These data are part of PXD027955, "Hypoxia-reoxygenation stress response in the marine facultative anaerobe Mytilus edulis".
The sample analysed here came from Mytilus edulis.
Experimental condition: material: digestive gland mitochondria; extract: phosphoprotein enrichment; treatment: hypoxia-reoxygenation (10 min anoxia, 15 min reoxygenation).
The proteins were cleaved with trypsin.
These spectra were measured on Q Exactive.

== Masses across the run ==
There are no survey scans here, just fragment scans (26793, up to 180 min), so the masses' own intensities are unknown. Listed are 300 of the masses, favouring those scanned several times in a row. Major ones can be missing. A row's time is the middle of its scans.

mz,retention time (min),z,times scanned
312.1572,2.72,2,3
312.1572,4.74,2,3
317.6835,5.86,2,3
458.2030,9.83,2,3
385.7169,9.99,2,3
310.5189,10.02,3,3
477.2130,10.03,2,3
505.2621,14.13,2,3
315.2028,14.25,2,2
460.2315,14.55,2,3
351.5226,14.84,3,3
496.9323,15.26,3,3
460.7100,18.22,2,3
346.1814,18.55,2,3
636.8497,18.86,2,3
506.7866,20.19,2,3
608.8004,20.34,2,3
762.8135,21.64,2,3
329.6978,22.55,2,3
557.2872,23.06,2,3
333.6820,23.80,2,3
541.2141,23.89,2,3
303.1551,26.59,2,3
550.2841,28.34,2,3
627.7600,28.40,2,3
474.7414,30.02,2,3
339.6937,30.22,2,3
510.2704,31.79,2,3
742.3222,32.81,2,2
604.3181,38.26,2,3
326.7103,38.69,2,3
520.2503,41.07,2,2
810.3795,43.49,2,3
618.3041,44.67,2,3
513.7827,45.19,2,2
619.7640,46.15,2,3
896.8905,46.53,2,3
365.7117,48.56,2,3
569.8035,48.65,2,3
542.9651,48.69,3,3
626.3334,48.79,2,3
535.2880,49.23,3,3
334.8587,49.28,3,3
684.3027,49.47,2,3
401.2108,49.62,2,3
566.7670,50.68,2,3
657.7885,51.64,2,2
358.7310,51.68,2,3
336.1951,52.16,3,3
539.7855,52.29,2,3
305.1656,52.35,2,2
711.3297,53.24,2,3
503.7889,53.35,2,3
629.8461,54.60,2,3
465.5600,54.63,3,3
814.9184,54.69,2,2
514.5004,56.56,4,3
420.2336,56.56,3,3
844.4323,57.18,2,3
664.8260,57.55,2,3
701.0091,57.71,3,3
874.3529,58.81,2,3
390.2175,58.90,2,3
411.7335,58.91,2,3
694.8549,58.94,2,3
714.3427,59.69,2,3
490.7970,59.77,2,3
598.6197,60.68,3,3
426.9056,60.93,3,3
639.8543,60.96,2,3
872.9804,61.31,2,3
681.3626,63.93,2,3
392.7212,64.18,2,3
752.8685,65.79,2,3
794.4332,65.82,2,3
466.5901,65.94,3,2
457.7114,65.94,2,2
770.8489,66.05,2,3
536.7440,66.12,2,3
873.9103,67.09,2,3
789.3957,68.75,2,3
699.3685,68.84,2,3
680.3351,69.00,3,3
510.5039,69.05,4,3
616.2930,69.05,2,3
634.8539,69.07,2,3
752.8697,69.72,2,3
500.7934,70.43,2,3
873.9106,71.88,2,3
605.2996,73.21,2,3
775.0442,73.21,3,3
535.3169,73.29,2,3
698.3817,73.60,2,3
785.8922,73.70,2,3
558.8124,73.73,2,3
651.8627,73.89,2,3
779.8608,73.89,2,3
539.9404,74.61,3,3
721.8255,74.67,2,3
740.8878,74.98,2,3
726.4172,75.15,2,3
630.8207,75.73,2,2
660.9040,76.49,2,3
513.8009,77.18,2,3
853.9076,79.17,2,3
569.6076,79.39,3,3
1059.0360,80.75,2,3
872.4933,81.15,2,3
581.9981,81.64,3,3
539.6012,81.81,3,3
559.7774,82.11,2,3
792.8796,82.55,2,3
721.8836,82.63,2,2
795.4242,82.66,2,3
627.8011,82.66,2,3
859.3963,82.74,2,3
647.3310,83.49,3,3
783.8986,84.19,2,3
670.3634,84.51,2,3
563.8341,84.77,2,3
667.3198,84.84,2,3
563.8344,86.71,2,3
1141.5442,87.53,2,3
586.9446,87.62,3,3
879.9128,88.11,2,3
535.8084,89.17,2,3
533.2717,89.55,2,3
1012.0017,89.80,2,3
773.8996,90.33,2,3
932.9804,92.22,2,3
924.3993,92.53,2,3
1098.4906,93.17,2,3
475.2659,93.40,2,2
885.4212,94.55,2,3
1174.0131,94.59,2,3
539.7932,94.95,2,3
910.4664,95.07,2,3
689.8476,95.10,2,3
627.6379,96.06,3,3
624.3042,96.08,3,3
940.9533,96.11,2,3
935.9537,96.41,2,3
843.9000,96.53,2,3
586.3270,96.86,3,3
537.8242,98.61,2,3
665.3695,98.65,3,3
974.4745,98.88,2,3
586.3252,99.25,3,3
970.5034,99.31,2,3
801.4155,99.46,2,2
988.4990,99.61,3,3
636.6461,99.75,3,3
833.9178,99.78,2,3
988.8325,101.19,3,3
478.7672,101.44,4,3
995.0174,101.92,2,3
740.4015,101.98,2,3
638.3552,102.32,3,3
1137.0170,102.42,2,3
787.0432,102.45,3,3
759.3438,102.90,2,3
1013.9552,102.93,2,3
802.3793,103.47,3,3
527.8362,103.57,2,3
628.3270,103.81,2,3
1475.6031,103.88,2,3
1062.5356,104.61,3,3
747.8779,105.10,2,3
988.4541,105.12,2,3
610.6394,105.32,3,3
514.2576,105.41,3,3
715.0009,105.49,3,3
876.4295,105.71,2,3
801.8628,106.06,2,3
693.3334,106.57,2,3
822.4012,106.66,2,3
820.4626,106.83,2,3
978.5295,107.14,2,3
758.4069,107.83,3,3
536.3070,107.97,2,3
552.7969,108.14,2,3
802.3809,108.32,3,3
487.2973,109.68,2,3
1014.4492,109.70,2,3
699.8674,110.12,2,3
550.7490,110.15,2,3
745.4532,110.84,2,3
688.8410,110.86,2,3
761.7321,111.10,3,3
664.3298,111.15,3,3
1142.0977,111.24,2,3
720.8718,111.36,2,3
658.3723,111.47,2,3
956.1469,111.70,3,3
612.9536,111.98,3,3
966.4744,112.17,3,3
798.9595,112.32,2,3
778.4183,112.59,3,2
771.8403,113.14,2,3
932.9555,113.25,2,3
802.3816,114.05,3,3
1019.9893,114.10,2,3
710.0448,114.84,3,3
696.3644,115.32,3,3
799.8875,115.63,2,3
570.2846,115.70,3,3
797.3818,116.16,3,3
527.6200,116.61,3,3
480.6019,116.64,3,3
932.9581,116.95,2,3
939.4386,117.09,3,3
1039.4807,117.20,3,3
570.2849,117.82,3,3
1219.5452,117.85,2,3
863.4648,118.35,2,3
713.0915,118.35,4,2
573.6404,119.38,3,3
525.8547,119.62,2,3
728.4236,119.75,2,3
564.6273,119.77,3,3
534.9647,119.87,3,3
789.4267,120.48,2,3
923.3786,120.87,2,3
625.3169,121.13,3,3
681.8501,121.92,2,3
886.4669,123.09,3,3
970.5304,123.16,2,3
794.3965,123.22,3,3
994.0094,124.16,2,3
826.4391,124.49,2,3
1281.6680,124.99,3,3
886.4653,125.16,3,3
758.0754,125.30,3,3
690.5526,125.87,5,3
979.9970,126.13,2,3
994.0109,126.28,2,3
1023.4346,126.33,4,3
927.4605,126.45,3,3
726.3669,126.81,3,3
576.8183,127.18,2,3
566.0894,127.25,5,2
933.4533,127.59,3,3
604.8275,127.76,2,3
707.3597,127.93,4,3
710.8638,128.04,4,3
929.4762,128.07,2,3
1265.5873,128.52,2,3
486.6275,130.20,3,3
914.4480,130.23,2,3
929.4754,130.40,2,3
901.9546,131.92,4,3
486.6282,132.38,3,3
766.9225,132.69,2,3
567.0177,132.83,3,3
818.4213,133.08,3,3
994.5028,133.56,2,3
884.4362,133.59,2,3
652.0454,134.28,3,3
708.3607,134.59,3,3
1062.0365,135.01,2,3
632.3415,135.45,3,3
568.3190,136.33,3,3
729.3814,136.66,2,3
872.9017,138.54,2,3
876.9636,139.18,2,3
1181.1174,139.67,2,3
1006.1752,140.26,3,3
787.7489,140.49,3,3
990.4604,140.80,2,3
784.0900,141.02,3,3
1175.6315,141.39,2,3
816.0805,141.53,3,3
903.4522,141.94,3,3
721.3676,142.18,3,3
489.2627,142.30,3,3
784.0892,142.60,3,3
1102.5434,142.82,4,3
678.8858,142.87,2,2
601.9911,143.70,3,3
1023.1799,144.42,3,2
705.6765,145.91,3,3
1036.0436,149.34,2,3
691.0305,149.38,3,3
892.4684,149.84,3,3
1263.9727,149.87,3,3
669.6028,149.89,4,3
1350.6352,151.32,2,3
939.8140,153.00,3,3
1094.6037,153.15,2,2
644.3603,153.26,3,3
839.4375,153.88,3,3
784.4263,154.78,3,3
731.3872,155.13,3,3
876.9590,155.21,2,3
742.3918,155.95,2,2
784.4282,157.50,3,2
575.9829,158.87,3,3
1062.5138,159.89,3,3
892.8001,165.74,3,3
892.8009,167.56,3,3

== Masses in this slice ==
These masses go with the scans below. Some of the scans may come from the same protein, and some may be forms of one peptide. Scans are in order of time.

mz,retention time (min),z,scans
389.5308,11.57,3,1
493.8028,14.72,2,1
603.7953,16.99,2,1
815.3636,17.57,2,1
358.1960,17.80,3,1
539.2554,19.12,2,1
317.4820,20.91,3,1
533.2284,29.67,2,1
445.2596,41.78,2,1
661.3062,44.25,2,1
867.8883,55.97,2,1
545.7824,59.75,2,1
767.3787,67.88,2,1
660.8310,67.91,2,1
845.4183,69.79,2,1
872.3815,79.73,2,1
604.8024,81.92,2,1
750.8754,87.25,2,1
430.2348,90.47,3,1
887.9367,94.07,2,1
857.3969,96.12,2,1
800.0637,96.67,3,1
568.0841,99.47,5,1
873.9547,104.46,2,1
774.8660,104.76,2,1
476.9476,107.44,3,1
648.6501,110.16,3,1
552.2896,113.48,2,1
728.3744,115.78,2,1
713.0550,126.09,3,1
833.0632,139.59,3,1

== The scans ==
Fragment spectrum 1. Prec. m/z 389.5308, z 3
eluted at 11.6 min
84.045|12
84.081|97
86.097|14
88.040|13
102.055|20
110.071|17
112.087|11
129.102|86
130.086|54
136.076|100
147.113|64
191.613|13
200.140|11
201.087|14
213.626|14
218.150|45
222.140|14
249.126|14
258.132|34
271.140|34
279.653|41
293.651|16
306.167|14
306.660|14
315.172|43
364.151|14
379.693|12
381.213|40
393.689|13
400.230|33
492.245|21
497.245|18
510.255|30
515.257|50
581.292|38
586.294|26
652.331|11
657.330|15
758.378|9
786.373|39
Possible identities:
1) RKDDAAEYAK - firm
Explained peaks: 136.076 -> imm(Y), 84.081 -> imm(K-NH3), 129.102 -> y1-H2O, 147.113 -> y1, 130.086 -> y1-NH3, 515.257 -> b4, 218.150 -> y2, 381.213 -> y3, 786.373 -> b7, 581.292 -> y5, 258.132 -> b4 2+, 400.230 -> b3, 510.255 -> y4, 586.294 -> b5, 492.245 -> y4-H2O, 102.055 -> imm(E), 497.245 -> b4-H2O, 293.651 -> b5 2+, 657.330 -> b6, 201.087 -> AE internal, 364.151 -> AEY internal, 249.126 -> b4-H2O 2+, 393.689 -> b7 2+, 88.040 -> imm(D), 191.613 -> b3-H2O 2+, 84.045 -> imm(E-H2O), 652.331 -> y6, 112.087 -> imm(R-NH3), 200.140 -> y2-H2O, 758.378 -> a7

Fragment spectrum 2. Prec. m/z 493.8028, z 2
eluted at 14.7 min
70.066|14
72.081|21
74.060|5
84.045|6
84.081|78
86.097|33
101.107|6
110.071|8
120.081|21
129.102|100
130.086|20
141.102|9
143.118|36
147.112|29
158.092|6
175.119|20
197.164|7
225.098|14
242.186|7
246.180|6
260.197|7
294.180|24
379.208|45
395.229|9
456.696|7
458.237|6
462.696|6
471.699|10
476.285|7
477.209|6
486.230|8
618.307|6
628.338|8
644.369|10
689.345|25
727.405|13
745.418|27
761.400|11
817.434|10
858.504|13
Possible identities:
1) KLTGGGNVIK - firm
Explained peaks: 129.102 -> y1-H2O, 84.081 -> imm(K-NH3), 86.097 -> imm(L/I), 147.112 -> y1, 745.418 -> y8, 294.180 -> y6 2+, 72.081 -> imm(V), 130.086 -> y1-NH3, 858.504 -> y9, 727.405 -> b8, 644.369 -> y7, 628.338 -> b7, 242.186 -> b2, 260.197 -> y2, 101.107 -> a1, 74.060 -> imm(T)

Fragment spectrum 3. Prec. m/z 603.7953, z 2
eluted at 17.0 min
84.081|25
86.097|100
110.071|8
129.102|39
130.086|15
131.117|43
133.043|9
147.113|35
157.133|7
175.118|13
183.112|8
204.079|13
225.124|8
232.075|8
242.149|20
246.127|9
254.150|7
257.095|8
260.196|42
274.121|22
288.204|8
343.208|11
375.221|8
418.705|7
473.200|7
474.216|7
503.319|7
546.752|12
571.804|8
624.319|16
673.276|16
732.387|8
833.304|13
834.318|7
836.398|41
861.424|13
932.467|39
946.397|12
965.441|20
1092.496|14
Possible identities:
1) LQEPDSGHPAR - good
Explained peaks: 86.097 -> imm(L/I), 836.398 -> y8, 965.441 -> y9, 242.149 -> b2, 624.319 -> y6, 175.118 -> y1, 343.208 -> y3, 110.071 -> imm(H), 225.124 -> b2-NH3, 418.705 -> y8 2+, 474.216 -> y9-H2O 2+
Probable second peptide in the scan: IC[Carbamidomethyl]AENDKDIK (2+), giving 147.113 -> y1, 260.196 -> y2, 274.121 -> b2, 375.221 -> y3, 503.319 -> y4, 732.387 -> y6, 861.424 -> y7, 932.467 -> y8, 1092.496 -> y9

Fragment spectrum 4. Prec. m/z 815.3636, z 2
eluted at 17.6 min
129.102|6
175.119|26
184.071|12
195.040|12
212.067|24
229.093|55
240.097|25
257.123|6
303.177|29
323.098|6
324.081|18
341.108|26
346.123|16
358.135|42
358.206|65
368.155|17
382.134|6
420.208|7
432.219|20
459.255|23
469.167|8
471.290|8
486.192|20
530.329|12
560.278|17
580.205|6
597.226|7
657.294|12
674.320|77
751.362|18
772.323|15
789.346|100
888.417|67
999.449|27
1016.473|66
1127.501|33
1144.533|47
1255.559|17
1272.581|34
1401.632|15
Possible identities:
1) NNEQQQVDNQEQR - firm
Explained peaks: 789.346 -> y6, 674.320 -> y5, 888.417 -> y7, 1016.473 -> y8, 229.093 -> b2, 1144.533 -> y9, 358.135 -> b3, 1272.581 -> y10, 1127.501 -> y9-NH3, 303.177 -> y2, 999.449 -> y8-NH3, 175.119 -> y1, 341.108 -> b3-NH3, 212.067 -> b2-NH3, 432.219 -> y3, 486.192 -> b4, 560.278 -> y4, 1255.559 -> y10-NH3, 772.323 -> y6-NH3, 1401.632 -> y11, 657.294 -> y5-NH3, 469.167 -> b4-NH3, 597.226 -> b5-NH3, 257.123 -> QQ internal

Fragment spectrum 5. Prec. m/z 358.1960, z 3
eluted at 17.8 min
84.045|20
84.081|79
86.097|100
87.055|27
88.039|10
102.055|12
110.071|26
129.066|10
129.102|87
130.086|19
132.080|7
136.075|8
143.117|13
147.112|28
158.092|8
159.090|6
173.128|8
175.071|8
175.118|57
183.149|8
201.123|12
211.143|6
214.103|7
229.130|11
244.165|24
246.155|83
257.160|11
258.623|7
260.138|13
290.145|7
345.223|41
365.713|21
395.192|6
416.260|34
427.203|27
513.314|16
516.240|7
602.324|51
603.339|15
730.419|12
Possible identities:
1) NDIKGEAVAR - firm
Explained peaks: 86.097 -> imm(L/I), 246.155 -> y2, 84.081 -> imm(K-NH3), 175.118 -> y1, 602.324 -> y6, 345.223 -> y3, 416.260 -> y4, 87.055 -> a1, 365.713 -> y7 2+, 84.045 -> imm(E-H2O), 730.419 -> y7, 102.055 -> imm(E), 229.130 -> y2-NH3, 88.039 -> imm(D), 158.092 -> y1-NH3

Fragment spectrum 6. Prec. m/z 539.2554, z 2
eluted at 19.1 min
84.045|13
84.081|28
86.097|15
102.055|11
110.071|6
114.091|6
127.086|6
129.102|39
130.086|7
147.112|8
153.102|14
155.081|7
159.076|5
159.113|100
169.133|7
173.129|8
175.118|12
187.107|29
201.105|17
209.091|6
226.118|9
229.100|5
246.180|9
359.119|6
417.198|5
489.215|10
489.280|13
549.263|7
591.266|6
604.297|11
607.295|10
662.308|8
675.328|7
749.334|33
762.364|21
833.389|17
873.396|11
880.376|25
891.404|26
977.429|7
Possible identities:
1) SVESADGGEVK - firm
Explained peaks: 159.113 -> a2, 129.102 -> y1-H2O, 187.107 -> b2, 84.081 -> imm(K-NH3), 891.404 -> y9, 762.364 -> y8, 84.045 -> imm(E-H2O), 604.297 -> y6, 873.396 -> y9-H2O, 102.055 -> imm(E), 246.180 -> y2, 147.112 -> y1, 675.328 -> y7, 130.086 -> y1-NH3, 359.119 -> DGGE internal

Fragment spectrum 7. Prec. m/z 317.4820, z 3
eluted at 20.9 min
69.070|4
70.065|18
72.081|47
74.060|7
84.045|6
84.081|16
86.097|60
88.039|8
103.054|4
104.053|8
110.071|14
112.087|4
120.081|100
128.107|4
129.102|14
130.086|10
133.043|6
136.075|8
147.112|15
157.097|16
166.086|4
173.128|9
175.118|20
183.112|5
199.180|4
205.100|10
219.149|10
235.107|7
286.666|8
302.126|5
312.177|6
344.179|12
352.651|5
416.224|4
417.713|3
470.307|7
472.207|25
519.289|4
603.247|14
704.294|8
Possible identities:
1) FVTMC[Carbamidomethyl]HR - firm
Explained peaks: 120.081 -> imm(F), 72.081 -> imm(V), 472.207 -> y3, 175.118 -> y1, 110.071 -> imm(H), 603.247 -> y4, 219.149 -> a2, 704.294 -> y5, 104.053 -> imm(M), 74.060 -> imm(T), 312.177 -> y2, 133.043 -> imm(C(cam)), 352.651 -> y5 2+, 302.126 -> y4 2+, 112.087 -> imm(R-NH3)

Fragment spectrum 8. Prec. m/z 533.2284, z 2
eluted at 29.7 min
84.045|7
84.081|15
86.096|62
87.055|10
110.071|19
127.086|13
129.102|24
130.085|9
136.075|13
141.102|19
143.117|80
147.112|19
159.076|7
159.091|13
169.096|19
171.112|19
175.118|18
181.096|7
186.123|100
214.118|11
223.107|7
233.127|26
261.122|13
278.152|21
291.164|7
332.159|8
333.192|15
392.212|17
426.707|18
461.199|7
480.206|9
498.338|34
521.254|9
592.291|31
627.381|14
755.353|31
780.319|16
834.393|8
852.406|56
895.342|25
Possible identities:
1) GLDGNESDMK - firm
Explained peaks: 143.117 -> a2, 86.096 -> imm(L/I), 895.342 -> y8, 129.102 -> y1-H2O, 278.152 -> y2, 147.112 -> y1, 171.112 -> b2, 780.319 -> y7, 84.081 -> imm(K-NH3), 261.122 -> y2-NH3, 87.055 -> imm(N), 130.085 -> y1-NH3, 480.206 -> y4, 84.045 -> imm(E-H2O)

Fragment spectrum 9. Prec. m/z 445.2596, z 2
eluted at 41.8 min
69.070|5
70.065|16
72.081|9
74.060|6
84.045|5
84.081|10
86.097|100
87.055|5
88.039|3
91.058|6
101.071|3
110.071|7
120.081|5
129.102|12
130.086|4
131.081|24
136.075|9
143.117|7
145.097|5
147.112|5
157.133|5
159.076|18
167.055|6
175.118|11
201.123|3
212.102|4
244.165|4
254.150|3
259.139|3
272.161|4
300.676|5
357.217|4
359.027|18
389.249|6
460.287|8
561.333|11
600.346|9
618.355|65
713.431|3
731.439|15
Possible identities:
1) SAIGTALTR - firm
Explained peaks: 86.097 -> imm(L/I), 618.355 -> y6, 131.081 -> a2, 159.076 -> b2, 731.439 -> y7, 175.118 -> y1, 561.333 -> y5, 600.346 -> y6-H2O, 460.287 -> y4, 389.249 -> y3, 74.060 -> imm(T), 300.676 -> y6-H2O 2+, 244.165 -> a3, 272.161 -> b3, 357.217 -> y7-H2O 2+, 259.139 -> y2-NH3, 713.431 -> y7-H2O, 254.150 -> b3-H2O

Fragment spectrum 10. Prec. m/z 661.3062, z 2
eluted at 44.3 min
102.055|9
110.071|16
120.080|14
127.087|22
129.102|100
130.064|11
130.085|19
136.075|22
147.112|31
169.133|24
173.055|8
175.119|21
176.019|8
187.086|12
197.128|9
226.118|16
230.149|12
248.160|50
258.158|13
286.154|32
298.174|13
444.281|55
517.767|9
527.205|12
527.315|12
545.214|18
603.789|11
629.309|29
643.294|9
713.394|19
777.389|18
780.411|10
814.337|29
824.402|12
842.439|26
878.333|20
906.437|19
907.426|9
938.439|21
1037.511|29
Possible identities:
1) DGDKEWM[Oxidation]PVTK - firm
Explained peaks: 129.102 -> y1-H2O, 444.281 -> y4, 248.160 -> y2, 147.112 -> y1, 814.337 -> b7-CH4SO, 629.309 -> precursor-CH4SO 2+, 842.439 -> y7-CH4SO, 878.333 -> b7, 713.394 -> y6-CH4SO, 906.437 -> y7, 130.085 -> y1-NH3, 545.214 -> b5, 777.389 -> y6, 298.174 -> PVT internal, 230.149 -> y2-H2O, 527.205 -> b5-H2O, 527.315 -> y5-CH4SO, 603.789 -> y10 2+, 102.055 -> imm(E), 517.767 -> y8 2+, 173.055 -> b2

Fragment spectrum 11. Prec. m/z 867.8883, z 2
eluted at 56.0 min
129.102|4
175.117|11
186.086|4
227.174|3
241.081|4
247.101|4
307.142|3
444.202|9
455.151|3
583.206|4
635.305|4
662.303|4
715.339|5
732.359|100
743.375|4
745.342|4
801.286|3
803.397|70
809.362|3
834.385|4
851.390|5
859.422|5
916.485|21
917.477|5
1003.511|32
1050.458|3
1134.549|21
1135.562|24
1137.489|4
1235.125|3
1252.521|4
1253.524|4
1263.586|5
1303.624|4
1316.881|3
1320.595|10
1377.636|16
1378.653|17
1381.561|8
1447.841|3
Possible identities:
1) DGGQGGEMSIAPGSASSAR - firm
Explained peaks: 732.359 -> y8, 803.397 -> y9, 1003.511 -> y11, 1135.562 -> y12 iso1, 1134.549 -> y12, 916.485 -> y10, 1377.636 -> y15, 175.117 -> y1, 1320.595 -> y14, 1263.586 -> y13, 715.339 -> y8-NH3, 583.206 -> b7-H2O, 186.086 -> GQ internal, 635.305 -> y7, 801.286 -> b9-H2O, 455.151 -> b6-NH3

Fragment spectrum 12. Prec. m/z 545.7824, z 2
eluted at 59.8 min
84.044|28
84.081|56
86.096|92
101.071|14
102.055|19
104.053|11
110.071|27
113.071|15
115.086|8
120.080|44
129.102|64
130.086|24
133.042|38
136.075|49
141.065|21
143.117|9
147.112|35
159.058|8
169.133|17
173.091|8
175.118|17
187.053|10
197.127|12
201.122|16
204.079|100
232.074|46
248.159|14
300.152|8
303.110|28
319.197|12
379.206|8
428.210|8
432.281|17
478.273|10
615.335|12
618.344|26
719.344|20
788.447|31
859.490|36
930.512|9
Possible identities:
1) C[Carbamidomethyl]AAGLADLATK - firm
Explained peaks: 204.079 -> a2, 86.096 -> imm(L/I), 129.102 -> y1-H2O, 84.081 -> imm(K-NH3), 232.074 -> b2, 133.042 -> a1, 859.490 -> y9, 147.112 -> y1, 788.447 -> y8, 303.110 -> b3, 618.344 -> y6, 130.086 -> y1-NH3, 432.281 -> y4, 248.159 -> y2, 319.197 -> y3, 930.512 -> y10, 300.152 -> LAD internal, 173.091 -> AT internal

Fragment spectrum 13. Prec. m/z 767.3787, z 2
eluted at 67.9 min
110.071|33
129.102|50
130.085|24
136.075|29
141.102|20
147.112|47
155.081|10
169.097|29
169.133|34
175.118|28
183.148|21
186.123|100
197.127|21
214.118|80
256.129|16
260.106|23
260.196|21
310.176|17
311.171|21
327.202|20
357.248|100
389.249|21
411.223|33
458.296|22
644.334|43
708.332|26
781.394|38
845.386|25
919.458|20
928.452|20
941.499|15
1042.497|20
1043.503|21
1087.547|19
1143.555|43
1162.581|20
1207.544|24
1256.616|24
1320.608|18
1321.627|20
Possible identities:
1) NVLTNFHGM[Oxidation]DLTR - firm
Explained peaks: 186.123 -> a2, 214.118 -> b2, 644.334 -> y6-CH4SO, 1143.555 -> y10-CH4SO, 781.394 -> y7-CH4SO, 110.071 -> imm(H), 411.223 -> b4-NH3, 175.118 -> y1, 708.332 -> y6, 845.386 -> y7, 1207.544 -> y10, 389.249 -> y3, 1043.503 -> y9-CH4SO iso1, 1042.497 -> y9-CH4SO, 327.202 -> b3, 310.176 -> b3-NH3

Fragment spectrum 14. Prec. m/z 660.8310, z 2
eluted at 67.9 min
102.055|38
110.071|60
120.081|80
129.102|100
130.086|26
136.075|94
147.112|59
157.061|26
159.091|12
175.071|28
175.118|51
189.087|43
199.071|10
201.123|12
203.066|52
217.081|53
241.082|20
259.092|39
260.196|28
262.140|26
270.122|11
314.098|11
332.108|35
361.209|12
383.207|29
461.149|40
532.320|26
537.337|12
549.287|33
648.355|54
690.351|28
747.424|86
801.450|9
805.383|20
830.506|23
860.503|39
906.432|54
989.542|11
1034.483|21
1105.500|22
Possible identities:
1) SDEEIVVSTVDK - firm
Explained peaks: 129.102 -> y1-H2O, 747.424 -> y7, 147.112 -> y1, 648.355 -> y6, 203.066 -> b2, 461.149 -> b4, 860.503 -> y8, 102.055 -> imm(E), 332.108 -> b3, 549.287 -> y5, 175.071 -> a2, 262.140 -> y2, 130.086 -> y1-NH3, 361.209 -> y3, 989.542 -> y9, 314.098 -> b3-H2O

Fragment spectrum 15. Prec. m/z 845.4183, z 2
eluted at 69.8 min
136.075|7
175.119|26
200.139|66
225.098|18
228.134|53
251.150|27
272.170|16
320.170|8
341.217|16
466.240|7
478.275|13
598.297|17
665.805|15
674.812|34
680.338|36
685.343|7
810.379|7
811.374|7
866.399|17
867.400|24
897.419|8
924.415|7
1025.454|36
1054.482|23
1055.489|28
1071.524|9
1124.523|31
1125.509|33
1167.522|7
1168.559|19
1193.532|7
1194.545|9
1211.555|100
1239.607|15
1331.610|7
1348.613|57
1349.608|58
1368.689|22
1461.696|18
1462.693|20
Possible identities:
1) NIIHSVTEDQFTER with an M+1 precursor - firm
Explained peaks: 1211.555 -> y10, 200.139 -> a2, 1349.608 -> y11 iso1, 1348.613 -> y11, 228.134 -> b2, 680.338 -> y5, 1025.454 -> y8, 674.812 -> y11 2+, 1124.523 -> y9, 251.150 -> IH internal, 175.119 -> y1, 1462.693 -> y12 iso1, 1461.696 -> y12, 225.098 -> HS internal, 341.217 -> b3, 665.805 -> y11-H2O 2+, 478.275 -> b4, 1194.545 -> y10-H2O iso1, 924.415 -> y7, 1193.532 -> y10-H2O

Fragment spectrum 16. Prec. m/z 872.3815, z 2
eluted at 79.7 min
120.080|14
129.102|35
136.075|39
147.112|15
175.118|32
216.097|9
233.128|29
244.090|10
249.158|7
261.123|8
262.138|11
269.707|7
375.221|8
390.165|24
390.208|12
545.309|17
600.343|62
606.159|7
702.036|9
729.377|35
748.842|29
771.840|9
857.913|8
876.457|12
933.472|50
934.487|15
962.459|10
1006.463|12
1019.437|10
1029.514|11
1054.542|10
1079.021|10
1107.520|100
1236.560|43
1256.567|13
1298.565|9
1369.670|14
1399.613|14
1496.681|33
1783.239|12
Possible identities:
1) C[Carbamidomethyl]SPYEC[Propionamide]GFEPIGSAR - good
Explained peaks: 1107.520 -> y10, 600.343 -> y6, 933.472 -> y9, 1236.560 -> y11, 136.075 -> imm(Y), 729.377 -> y7, 1496.681 -> y13, 175.118 -> y1, 748.842 -> y13 2+, 233.128 -> PY-CO internal, 390.165 -> PYE internal, 120.080 -> imm(F), 1399.613 -> y12, 390.208 -> y4, 876.457 -> y8, 216.097 -> GSA internal, 261.123 -> PY internal

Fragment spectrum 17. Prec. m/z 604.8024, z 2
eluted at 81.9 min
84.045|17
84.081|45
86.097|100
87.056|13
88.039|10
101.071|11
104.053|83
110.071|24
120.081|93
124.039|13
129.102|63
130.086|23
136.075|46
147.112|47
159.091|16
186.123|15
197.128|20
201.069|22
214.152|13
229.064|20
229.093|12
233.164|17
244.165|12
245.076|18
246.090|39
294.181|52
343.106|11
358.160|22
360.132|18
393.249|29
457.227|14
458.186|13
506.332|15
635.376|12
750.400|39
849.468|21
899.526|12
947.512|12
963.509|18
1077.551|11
Possible identities:
1) MNNVDEIVFK - firm
Explained peaks: 86.097 -> imm(L/I), 120.081 -> imm(F), 104.053 -> imm(M), 129.102 -> y1-H2O, 294.181 -> y2, 147.112 -> y1, 84.081 -> imm(K-NH3), 750.400 -> y6, 246.090 -> b2, 393.249 -> y3, 130.086 -> y1-NH3, 358.160 -> DEI internal, 849.468 -> y7, 229.064 -> b2-NH3, 360.132 -> b3, 963.509 -> y8, 245.076 -> DE internal, 84.045 -> imm(E-H2O), 506.332 -> y4, 457.227 -> VDEI internal, 87.056 -> imm(N), 458.186 -> NVDE internal, 229.093 -> NN internal, 635.376 -> y5, 1077.551 -> y9, 343.106 -> b3-NH3, 88.039 -> imm(D)

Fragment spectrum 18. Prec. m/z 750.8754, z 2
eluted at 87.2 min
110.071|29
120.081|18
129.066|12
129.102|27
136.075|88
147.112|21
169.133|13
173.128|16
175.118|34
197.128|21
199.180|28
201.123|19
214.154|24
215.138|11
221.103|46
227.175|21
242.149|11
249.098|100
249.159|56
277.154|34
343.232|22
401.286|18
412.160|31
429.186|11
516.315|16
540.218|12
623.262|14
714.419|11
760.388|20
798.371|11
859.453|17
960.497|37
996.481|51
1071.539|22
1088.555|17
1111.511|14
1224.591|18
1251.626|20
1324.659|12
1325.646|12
Possible identities:
1) IYIDPTC[Carbamidomethyl]SYQLK - good
Explained peaks: 136.075 -> imm(Y), 249.159 -> a2, 996.481 -> y8, 277.154 -> b2, 129.102 -> y1-H2O, 147.112 -> y1, 1224.591 -> y10, 1111.511 -> y9, 798.371 -> y6

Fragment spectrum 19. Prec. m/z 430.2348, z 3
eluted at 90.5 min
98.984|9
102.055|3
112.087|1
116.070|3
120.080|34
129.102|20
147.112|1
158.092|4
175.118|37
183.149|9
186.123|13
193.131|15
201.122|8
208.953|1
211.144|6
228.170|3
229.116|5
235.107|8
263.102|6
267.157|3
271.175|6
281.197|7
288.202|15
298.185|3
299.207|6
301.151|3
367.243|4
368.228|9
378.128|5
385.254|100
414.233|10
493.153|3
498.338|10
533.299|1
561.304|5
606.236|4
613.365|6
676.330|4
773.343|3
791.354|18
Possible identities:
1) GKLDFDDLPLR - firm
Explained peaks: 385.254 -> y3, 175.118 -> y1, 120.080 -> imm(F), 791.354 -> b7, 288.202 -> y2, 193.131 -> y3 2+, 186.123 -> b2, 498.338 -> y4, 414.233 -> b4, 183.149 -> LP-CO internal, 368.228 -> y3-NH3, 201.122 -> LD-CO internal, 235.107 -> DF-CO internal, 281.197 -> b3-H2O, 211.144 -> LP internal, 263.102 -> DF internal, 299.207 -> b3, 613.365 -> y5, 271.175 -> y2-NH3, 561.304 -> b5, 378.128 -> DFD internal, 229.116 -> LD internal, 158.092 -> y1-NH3, 676.330 -> b6, 367.243 -> y3-H2O, 493.153 -> DFDD internal, 773.343 -> b7-H2O, 112.087 -> imm(R-NH3)

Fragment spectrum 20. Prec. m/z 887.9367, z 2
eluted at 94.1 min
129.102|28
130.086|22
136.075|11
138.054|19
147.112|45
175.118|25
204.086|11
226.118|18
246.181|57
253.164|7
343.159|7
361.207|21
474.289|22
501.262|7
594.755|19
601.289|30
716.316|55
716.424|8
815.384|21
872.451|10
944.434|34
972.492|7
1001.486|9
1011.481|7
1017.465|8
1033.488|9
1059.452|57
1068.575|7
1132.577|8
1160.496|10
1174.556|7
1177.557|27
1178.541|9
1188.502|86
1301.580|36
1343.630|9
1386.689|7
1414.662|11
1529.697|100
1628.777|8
Possible identities:
1) IRDTDDVEDEILDVK - firm
Explained peaks: 1529.697 -> b13, 1188.502 -> b10, 246.181 -> y2, 1059.452 -> b9, 716.316 -> b6, 147.112 -> y1, 1301.580 -> b11, 944.434 -> b8, 601.289 -> b5, 129.102 -> y1-H2O, 130.086 -> y1-NH3, 474.289 -> y4, 815.384 -> b7, 361.207 -> y3, 594.755 -> b10 2+, 1414.662 -> b12, 1160.496 -> a10, 1628.777 -> b14, 716.424 -> y6, 253.164 -> b2-NH3

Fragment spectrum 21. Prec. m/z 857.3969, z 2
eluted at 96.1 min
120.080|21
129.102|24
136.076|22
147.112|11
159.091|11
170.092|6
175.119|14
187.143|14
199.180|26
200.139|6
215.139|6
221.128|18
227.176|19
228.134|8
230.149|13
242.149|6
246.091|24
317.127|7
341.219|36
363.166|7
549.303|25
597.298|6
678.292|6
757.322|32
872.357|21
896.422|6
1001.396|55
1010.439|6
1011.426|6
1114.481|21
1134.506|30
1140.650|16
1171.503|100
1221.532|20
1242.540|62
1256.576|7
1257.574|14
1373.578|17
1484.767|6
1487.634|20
Possible identities:
1) LLNMAGIEDC[Carbamidomethyl]YTSAR - firm
Explained peaks: 1171.503 -> y10, 1242.540 -> y11, 1001.396 -> y8, 341.219 -> b3, 757.322 -> y6, 199.180 -> a2, 246.091 -> NM internal, 136.076 -> imm(Y), 872.357 -> y7, 1114.481 -> y9, 1487.634 -> y13, 227.176 -> b2, 1373.578 -> y12, 175.119 -> y1, 228.134 -> LN internal, 317.127 -> NMA internal, 597.298 -> y5, 200.139 -> LN-CO internal, 678.292 -> y12-H2O 2+, 242.149 -> AGI internal

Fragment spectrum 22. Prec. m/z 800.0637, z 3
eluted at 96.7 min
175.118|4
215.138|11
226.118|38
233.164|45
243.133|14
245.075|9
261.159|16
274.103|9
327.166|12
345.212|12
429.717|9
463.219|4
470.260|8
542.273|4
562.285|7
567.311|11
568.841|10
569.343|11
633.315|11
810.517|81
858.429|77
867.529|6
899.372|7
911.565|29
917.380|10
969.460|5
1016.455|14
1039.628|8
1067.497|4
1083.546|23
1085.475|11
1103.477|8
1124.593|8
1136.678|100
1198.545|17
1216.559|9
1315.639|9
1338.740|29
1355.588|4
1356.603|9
Possible identities:
1) EDYC[Carbamidomethyl]LVHVSLVPQPQATGEQK - firm
Explained peaks: 858.429 -> y8, 1083.546 -> y10, 1198.545 -> b10-H2O, 1016.455 -> b8, 1085.475 -> b9-H2O, 633.315 -> y6, 917.380 -> b7, 1216.559 -> b10, 1315.639 -> b11, 245.075 -> b2, 429.717 -> y8 2+, 1103.477 -> b9, 899.372 -> b7-H2O, 562.285 -> y5, 969.460 -> b17 2+, 542.273 -> y10 2+

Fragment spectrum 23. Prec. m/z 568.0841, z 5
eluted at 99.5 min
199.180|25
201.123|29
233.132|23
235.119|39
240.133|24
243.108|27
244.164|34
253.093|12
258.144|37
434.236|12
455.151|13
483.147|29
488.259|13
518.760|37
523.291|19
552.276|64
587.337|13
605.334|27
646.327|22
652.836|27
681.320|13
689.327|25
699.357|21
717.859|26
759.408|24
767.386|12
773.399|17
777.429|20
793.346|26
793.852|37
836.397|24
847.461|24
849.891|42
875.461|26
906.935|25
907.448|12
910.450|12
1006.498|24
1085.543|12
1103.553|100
Possible identities:
1) LGTPHVATVM[Oxidation]ILDDDHPGIFHFEEK with an M+2 precursor - good
Explained peaks: 1103.553 -> y9, 552.276 -> y4, 849.891 -> y14 2+, 235.119 -> PH internal, 258.144 -> y2-H2O, 793.852 -> y13 2+ iso1, 244.164 -> a3, 201.123 -> TV internal, 483.147 -> DDDH internal, 605.334 -> b6, 793.346 -> y13 2+, 689.327 -> y5, 759.408 -> b8-H2O, 836.397 -> y6, 1006.498 -> y8, 777.429 -> b8, 587.337 -> b6-H2O, 488.259 -> b5-H2O, 1085.543 -> y9-H2O, 253.093 -> DH internal

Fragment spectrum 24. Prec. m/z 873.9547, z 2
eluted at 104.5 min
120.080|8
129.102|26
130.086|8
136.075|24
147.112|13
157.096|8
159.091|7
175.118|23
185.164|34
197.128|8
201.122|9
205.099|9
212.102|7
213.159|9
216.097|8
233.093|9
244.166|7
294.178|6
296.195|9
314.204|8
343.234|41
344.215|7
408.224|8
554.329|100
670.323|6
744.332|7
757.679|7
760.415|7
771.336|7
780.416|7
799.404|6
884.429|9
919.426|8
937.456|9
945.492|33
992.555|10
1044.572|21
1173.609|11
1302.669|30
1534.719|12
Possible identities:
1) LVTMEEVDYIPNPVK - firm
Explained peaks: 554.329 -> y5, 343.234 -> y3, 185.164 -> a2, 945.492 -> y8, 1302.669 -> y11, 129.102 -> y1-H2O, 136.075 -> imm(Y), 1044.572 -> y9, 147.112 -> y1, 1534.719 -> y13, 1173.609 -> y10, 205.099 -> TM-CO internal, 213.159 -> b2, 201.122 -> VT internal, 296.195 -> b3-H2O, 233.093 -> TM internal, 408.224 -> PNPV internal, 314.204 -> b3, 197.128 -> PV internal, 130.086 -> y1-NH3, 212.102 -> PN internal

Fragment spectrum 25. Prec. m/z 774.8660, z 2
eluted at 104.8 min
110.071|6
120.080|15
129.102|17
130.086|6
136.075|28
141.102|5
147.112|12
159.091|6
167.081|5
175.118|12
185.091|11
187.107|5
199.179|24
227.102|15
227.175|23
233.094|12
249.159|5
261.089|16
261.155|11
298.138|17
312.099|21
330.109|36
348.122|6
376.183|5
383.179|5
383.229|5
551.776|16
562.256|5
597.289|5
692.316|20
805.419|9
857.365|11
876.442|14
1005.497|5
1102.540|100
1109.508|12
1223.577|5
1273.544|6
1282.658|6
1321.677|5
Possible identities:
1) EMSVPEAIGEMEVK - firm
Explained peaks: 1102.540 -> y10, 330.109 -> b3-H2O, 692.316 -> y6, 298.138 -> PEA internal, 129.102 -> y1-H2O, 261.089 -> b2, 551.776 -> y10 2+, 227.102 -> PE internal, 876.442 -> y8, 147.112 -> y1, 233.094 -> a2, 805.419 -> y7, 348.122 -> b3, 130.086 -> y1-NH3, 1005.497 -> y9, 597.289 -> PEAIGE internal, 187.107 -> SV internal

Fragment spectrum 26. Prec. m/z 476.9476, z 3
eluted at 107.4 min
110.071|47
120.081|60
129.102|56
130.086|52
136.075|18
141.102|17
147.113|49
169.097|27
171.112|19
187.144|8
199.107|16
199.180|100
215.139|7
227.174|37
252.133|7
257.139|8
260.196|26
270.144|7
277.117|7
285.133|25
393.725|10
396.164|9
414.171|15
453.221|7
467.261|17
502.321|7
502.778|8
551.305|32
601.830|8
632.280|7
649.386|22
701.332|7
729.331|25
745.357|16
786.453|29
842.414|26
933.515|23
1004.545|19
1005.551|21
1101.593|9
Possible identities:
1) LLTPAFHFEILK - firm
Explained peaks: 199.180 -> a2, 120.081 -> imm(F), 129.102 -> y1-H2O, 130.086 -> y1-NH3, 147.113 -> y1, 110.071 -> imm(H), 227.174 -> b2, 551.305 -> y9 2+, 786.453 -> y6, 169.097 -> PA internal, 260.196 -> y2, 285.133 -> FH internal, 729.331 -> PAFHFE internal, 933.515 -> y7, 649.386 -> y5, 1005.551 -> y8 iso1, 171.112 -> TP-CO internal, 1004.545 -> y8, 467.261 -> y7 2+, 141.102 -> PA-CO internal, 199.107 -> TP internal, 414.171 -> HFE internal, 393.725 -> y6 2+, 1101.593 -> y9, 396.164 -> HFE-H2O internal, 187.144 -> y3 2+, 502.778 -> y8 2+, 257.139 -> FH-CO internal, 601.830 -> y10 2+, 502.321 -> y4, 252.133 -> TPA-H2O internal, 453.221 -> PAFH internal, 215.139 -> LT internal, 277.117 -> FE internal, 270.144 -> TPA internal

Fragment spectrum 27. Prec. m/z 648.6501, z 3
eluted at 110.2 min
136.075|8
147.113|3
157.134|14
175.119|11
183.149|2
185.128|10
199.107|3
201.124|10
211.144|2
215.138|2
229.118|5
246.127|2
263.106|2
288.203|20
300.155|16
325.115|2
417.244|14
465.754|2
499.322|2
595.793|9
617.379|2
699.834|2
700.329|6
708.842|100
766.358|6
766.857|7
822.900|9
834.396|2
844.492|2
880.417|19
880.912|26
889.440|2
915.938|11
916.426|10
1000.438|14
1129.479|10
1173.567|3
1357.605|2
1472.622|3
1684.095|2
Possible identities:
1) LADLDPEMEREIDELR - firm
Explained peaks: 708.842 -> y11 2+, 880.912 -> y14 2+ iso1, 288.203 -> y2, 880.417 -> y14 2+, 300.155 -> b3, 157.134 -> a2, 417.244 -> y3, 915.938 -> y15 2+, 175.119 -> y1, 185.128 -> b2, 201.124 -> DL-CO internal, 822.900 -> y13 2+, 595.793 -> y9 2+, 766.857 -> y12 2+ iso1, 700.329 -> y11-NH3 2+, 766.358 -> y12 2+, 229.118 -> DL internal, 1173.567 -> y9-NH3, 465.754 -> y7 2+, 699.834 -> y11-H2O 2+

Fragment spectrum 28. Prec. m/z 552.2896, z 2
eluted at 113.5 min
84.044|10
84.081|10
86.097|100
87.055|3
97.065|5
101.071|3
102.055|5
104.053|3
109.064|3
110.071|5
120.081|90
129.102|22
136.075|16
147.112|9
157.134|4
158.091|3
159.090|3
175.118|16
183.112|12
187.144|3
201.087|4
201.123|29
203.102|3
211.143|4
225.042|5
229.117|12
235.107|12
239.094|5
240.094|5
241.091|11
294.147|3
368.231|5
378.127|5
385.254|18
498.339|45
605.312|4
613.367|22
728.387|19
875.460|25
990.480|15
Relative to scan 19, this peptide measures about 185.12 Da lighter. The peaks in common include scan 19's y1, y3, y4 and y5. Shifted by that mass: that scan's b4 to 229.117 (b2 here).
Possible identities:
1) LDFDDLPLR - firm
Explained peaks: 86.097 -> imm(L/I), 120.081 -> imm(F), 498.339 -> y4, 201.123 -> a2, 875.460 -> y7, 613.367 -> y5, 728.387 -> y6, 385.254 -> y3, 175.118 -> y1, 990.480 -> y8, 229.117 -> b2, 378.127 -> DFD internal, 368.231 -> y3-NH3, 211.143 -> LP internal, 158.091 -> y1-NH3

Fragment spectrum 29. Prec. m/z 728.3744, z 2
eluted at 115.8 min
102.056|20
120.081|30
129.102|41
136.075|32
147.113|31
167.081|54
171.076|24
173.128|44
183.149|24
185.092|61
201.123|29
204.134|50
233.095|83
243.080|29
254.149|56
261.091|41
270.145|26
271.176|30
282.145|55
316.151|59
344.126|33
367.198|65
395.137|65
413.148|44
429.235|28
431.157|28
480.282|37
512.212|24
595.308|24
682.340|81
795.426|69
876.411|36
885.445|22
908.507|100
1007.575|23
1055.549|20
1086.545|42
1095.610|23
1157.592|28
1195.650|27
Possible identities:
1) EMTSVLISDLYGK - firm
Explained peaks: 908.507 -> y8, 233.095 -> a2, 682.340 -> y6, 795.426 -> y7, 367.198 -> y3, 316.151 -> ISD internal, 204.134 -> y2, 173.128 -> IS-CO internal, 129.102 -> y1-H2O, 261.091 -> b2, 480.282 -> y4, 344.126 -> b3-H2O, 136.075 -> imm(Y), 147.113 -> y1, 201.123 -> IS internal, 243.080 -> b2-H2O, 431.157 -> b4-H2O, 429.235 -> LISD internal, 1195.650 -> y11, 595.308 -> y5, 1007.575 -> y9, 102.056 -> a1

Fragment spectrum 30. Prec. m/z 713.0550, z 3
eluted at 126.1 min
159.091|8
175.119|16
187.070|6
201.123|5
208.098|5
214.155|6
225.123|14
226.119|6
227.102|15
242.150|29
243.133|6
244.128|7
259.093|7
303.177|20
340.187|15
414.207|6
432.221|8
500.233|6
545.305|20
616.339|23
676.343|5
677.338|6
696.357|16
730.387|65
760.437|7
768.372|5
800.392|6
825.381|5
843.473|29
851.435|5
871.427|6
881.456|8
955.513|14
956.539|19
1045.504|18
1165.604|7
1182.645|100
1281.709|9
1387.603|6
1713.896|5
Possible identities:
1) LQEEIDKVPELINAIEQR - firm
Explained peaks: 1182.645 -> y10, 730.387 -> y6, 242.150 -> b2, 843.473 -> y7, 616.339 -> y5, 545.305 -> y4, 303.177 -> y2, 956.539 -> y8, 175.119 -> y1, 340.187 -> PEL internal, 227.102 -> PE internal, 225.123 -> b2-NH3, 955.513 -> b8, 1281.709 -> y11, 432.221 -> y3, 1165.604 -> y10-NH3, 259.093 -> EE internal, 244.128 -> DK internal, 214.155 -> a2, 243.133 -> EI internal, 500.233 -> b4, 414.207 -> y3-H2O, 208.098 -> y3-NH3 2+

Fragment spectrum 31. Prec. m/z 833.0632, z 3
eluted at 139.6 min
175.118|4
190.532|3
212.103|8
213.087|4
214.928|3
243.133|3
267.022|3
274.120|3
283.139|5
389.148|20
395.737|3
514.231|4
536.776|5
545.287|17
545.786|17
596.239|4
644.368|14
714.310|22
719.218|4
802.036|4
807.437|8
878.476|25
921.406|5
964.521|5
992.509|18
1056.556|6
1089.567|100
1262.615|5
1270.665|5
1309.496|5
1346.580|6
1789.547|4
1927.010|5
Possible identities:
1) VFDSM[Oxidation]PDIC[Carbamidomethyl]LDVPNAYNLLER - good
Explained peaks: 1089.567 -> y9, 878.476 -> y7, 714.310 -> PDIC[Carbamidomethyl]LD internal, 389.148 -> DIC[Carbamidomethyl] internal, 992.509 -> y8, 545.786 -> y9 2+ iso1, 545.287 -> y9 2+, 644.368 -> y5, 807.437 -> y6, 212.103 -> PN internal, 283.139 -> PNA internal, 536.776 -> y9-NH3 2+, 921.406 -> b8, 213.087 -> PD internal, 175.118 -> y1, 596.239 -> b5, 274.120 -> IC[Carbamidomethyl] internal, 243.133 -> LE internal

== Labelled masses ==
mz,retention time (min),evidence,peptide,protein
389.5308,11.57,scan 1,RKDDAAEYAK,40S ribosomal protein S6 (A0A8S3QFE6)
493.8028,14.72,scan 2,KLTGGGNVIK,SLC8A (A0A8S3QRW6)
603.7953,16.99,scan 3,LQEPDSGHPAR,HP domain-containing protein (A0A8S3SYM4)
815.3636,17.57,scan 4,NNEQQQVDNQEQR,Phosphatase and actin regulator (A0A8S3Q2Z7)
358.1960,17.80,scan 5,NDIKGEAVAR,RDH12 (A0A8S3UV66)
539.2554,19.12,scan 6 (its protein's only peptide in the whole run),SVESADGGEVK,CASKIN (A0A8S3VEH6) (rests on one peptide)
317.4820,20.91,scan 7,FVTMC[Carbamidomethyl]HR,Programmed cell death protein 4 (A0A8S3T5C1)
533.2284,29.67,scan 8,GLDGNESDMK,SLC8A (A0A8S3QRW6)
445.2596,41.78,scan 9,SAIGTALTR,Phosphatase and actin regulator (A0A8S3Q2Z7)
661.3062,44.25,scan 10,DGDKEWM[Oxidation]PVTK,Small ribosomal subunit protein uS5 (A0A8S3TRQ2)
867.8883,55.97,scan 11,DGGQGGEMSIAPGSASSAR,GPS1 (A0A8S3TL95)
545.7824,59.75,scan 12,C[Carbamidomethyl]AAGLADLATK,GPS1 (A0A8S3TL95)
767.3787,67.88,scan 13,NVLTNFHGM[Oxidation]DLTR,Small ribosomal subunit protein eS1 (A0A8S3S1Z5)
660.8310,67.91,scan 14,SDEEIVVSTVDK,SLC2A13 (A0A8S3UME0)
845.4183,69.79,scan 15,NIIHSVTEDQFTER with an M+1 precursor,Phosphatase and actin regulator (A0A8S3Q2Z7)
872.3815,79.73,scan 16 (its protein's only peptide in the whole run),C[Carbamidomethyl]SPYEC[Propionamide]GFEPIGSAR,ND3 (rests on one peptide)
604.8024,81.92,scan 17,MNNVDEIVFK,SLC8A (A0A8S3QRW6)
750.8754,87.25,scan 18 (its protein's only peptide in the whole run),IYIDPTC[Carbamidomethyl]SYQLK,GPI inositol-deacylase (A0A8S3QJQ2) (rests on one peptide)
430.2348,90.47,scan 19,GKLDFDDLPLR,RDH12 (A0A8S3UV66)
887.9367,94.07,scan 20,IRDTDDVEDEILDVK,SLC2A13 (A0A8S3UME0)
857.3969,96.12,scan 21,LLNMAGIEDC[Carbamidomethyl]YTSAR,Small ribosomal subunit protein uS5 (A0A8S3TRQ2)
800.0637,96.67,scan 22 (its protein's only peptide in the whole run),EDYC[Carbamidomethyl]LVHVSLVPQPQATGEQK,CTP synthase (glutamine hydrolyzing) (A0A8S3UW11) (rests on one peptide)
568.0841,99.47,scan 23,LGTPHVATVM[Oxidation]ILDDDHPGIFHFEEK with an M+2 precursor,SLC8A (A0A8S3QRW6)
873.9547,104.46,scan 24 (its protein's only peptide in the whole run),LVTMEEVDYIPNPVK,RAP1GAP (A0A8S3QZB5) (rests on one peptide)
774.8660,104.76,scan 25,EMSVPEAIGEMEVK,SLC8A (A0A8S3QRW6)
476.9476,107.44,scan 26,LLTPAFHFEILK,CYP4B1 (A0A8S3RKW4)
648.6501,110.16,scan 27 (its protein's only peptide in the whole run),LADLDPEMEREIDELR,STK3 (A0A8S3UD86) (rests on one peptide)
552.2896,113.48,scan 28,LDFDDLPLR,RDH12 (A0A8S3UV66)
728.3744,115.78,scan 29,EMTSVLISDLYGK,Programmed cell death protein 4 (A0A8S3T5C1)
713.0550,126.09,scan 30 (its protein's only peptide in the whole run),LQEEIDKVPELINAIEQR,Endonuclease/exonuclease/phosphatase family domain-containing protein 1 (A0A8S3QG54) (rests on one peptide)
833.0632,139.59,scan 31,VFDSM[Oxidation]PDIC[Carbamidomethyl]LDVPNAYNLLER,Programmed cell death protein 4 (A0A8S3T5C1)

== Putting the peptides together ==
- Scans 2, 8, 17, 23 and 25: 5 peptides of SLC8A (MEDL_14092, A0A8S3QRW6). These scans cover residues 287-306, 363-372 and 506-544 of its 587 residues.
- Scans 4, 9 and 15: 3 peptides of Phosphatase and actin regulator (MEDL_6413, A0A8S3Q2Z7). These scans cover residues 257-269, 465-478 and 480-488 of its 603 residues.
- Scans 5, 19 and 28: 3 peptides of RDH12 (MEDL_61285, A0A8S3UV66). These scans cover residues 32-41 and 140-150 of its 301 residues.
- Scans 7, 29 and 31: 3 peptides of Programmed cell death protein 4 (MEDL_41534, A0A8S3T5C1). These scans cover residues 252-264 and 443-470 of its 524 residues.
- Scans 10 and 21: 2 peptides of Small ribosomal subunit protein uS5 (MEDL_48894, A0A8S3TRQ2). These scans cover residues 52-62 and 210-224 of its 240 residues.
- Scans 11 and 12: 2 peptides of GPS1 (MEDL_44002, A0A8S3TL95). These scans cover residues 256-266 and 477-495 of its 496 residues.
- Scans 14 and 20: 2 peptides of SLC2A13 (MEDL_59128, A0A8S3UME0). These scans cover residues 230-244 and 567-578 of its 585 residues.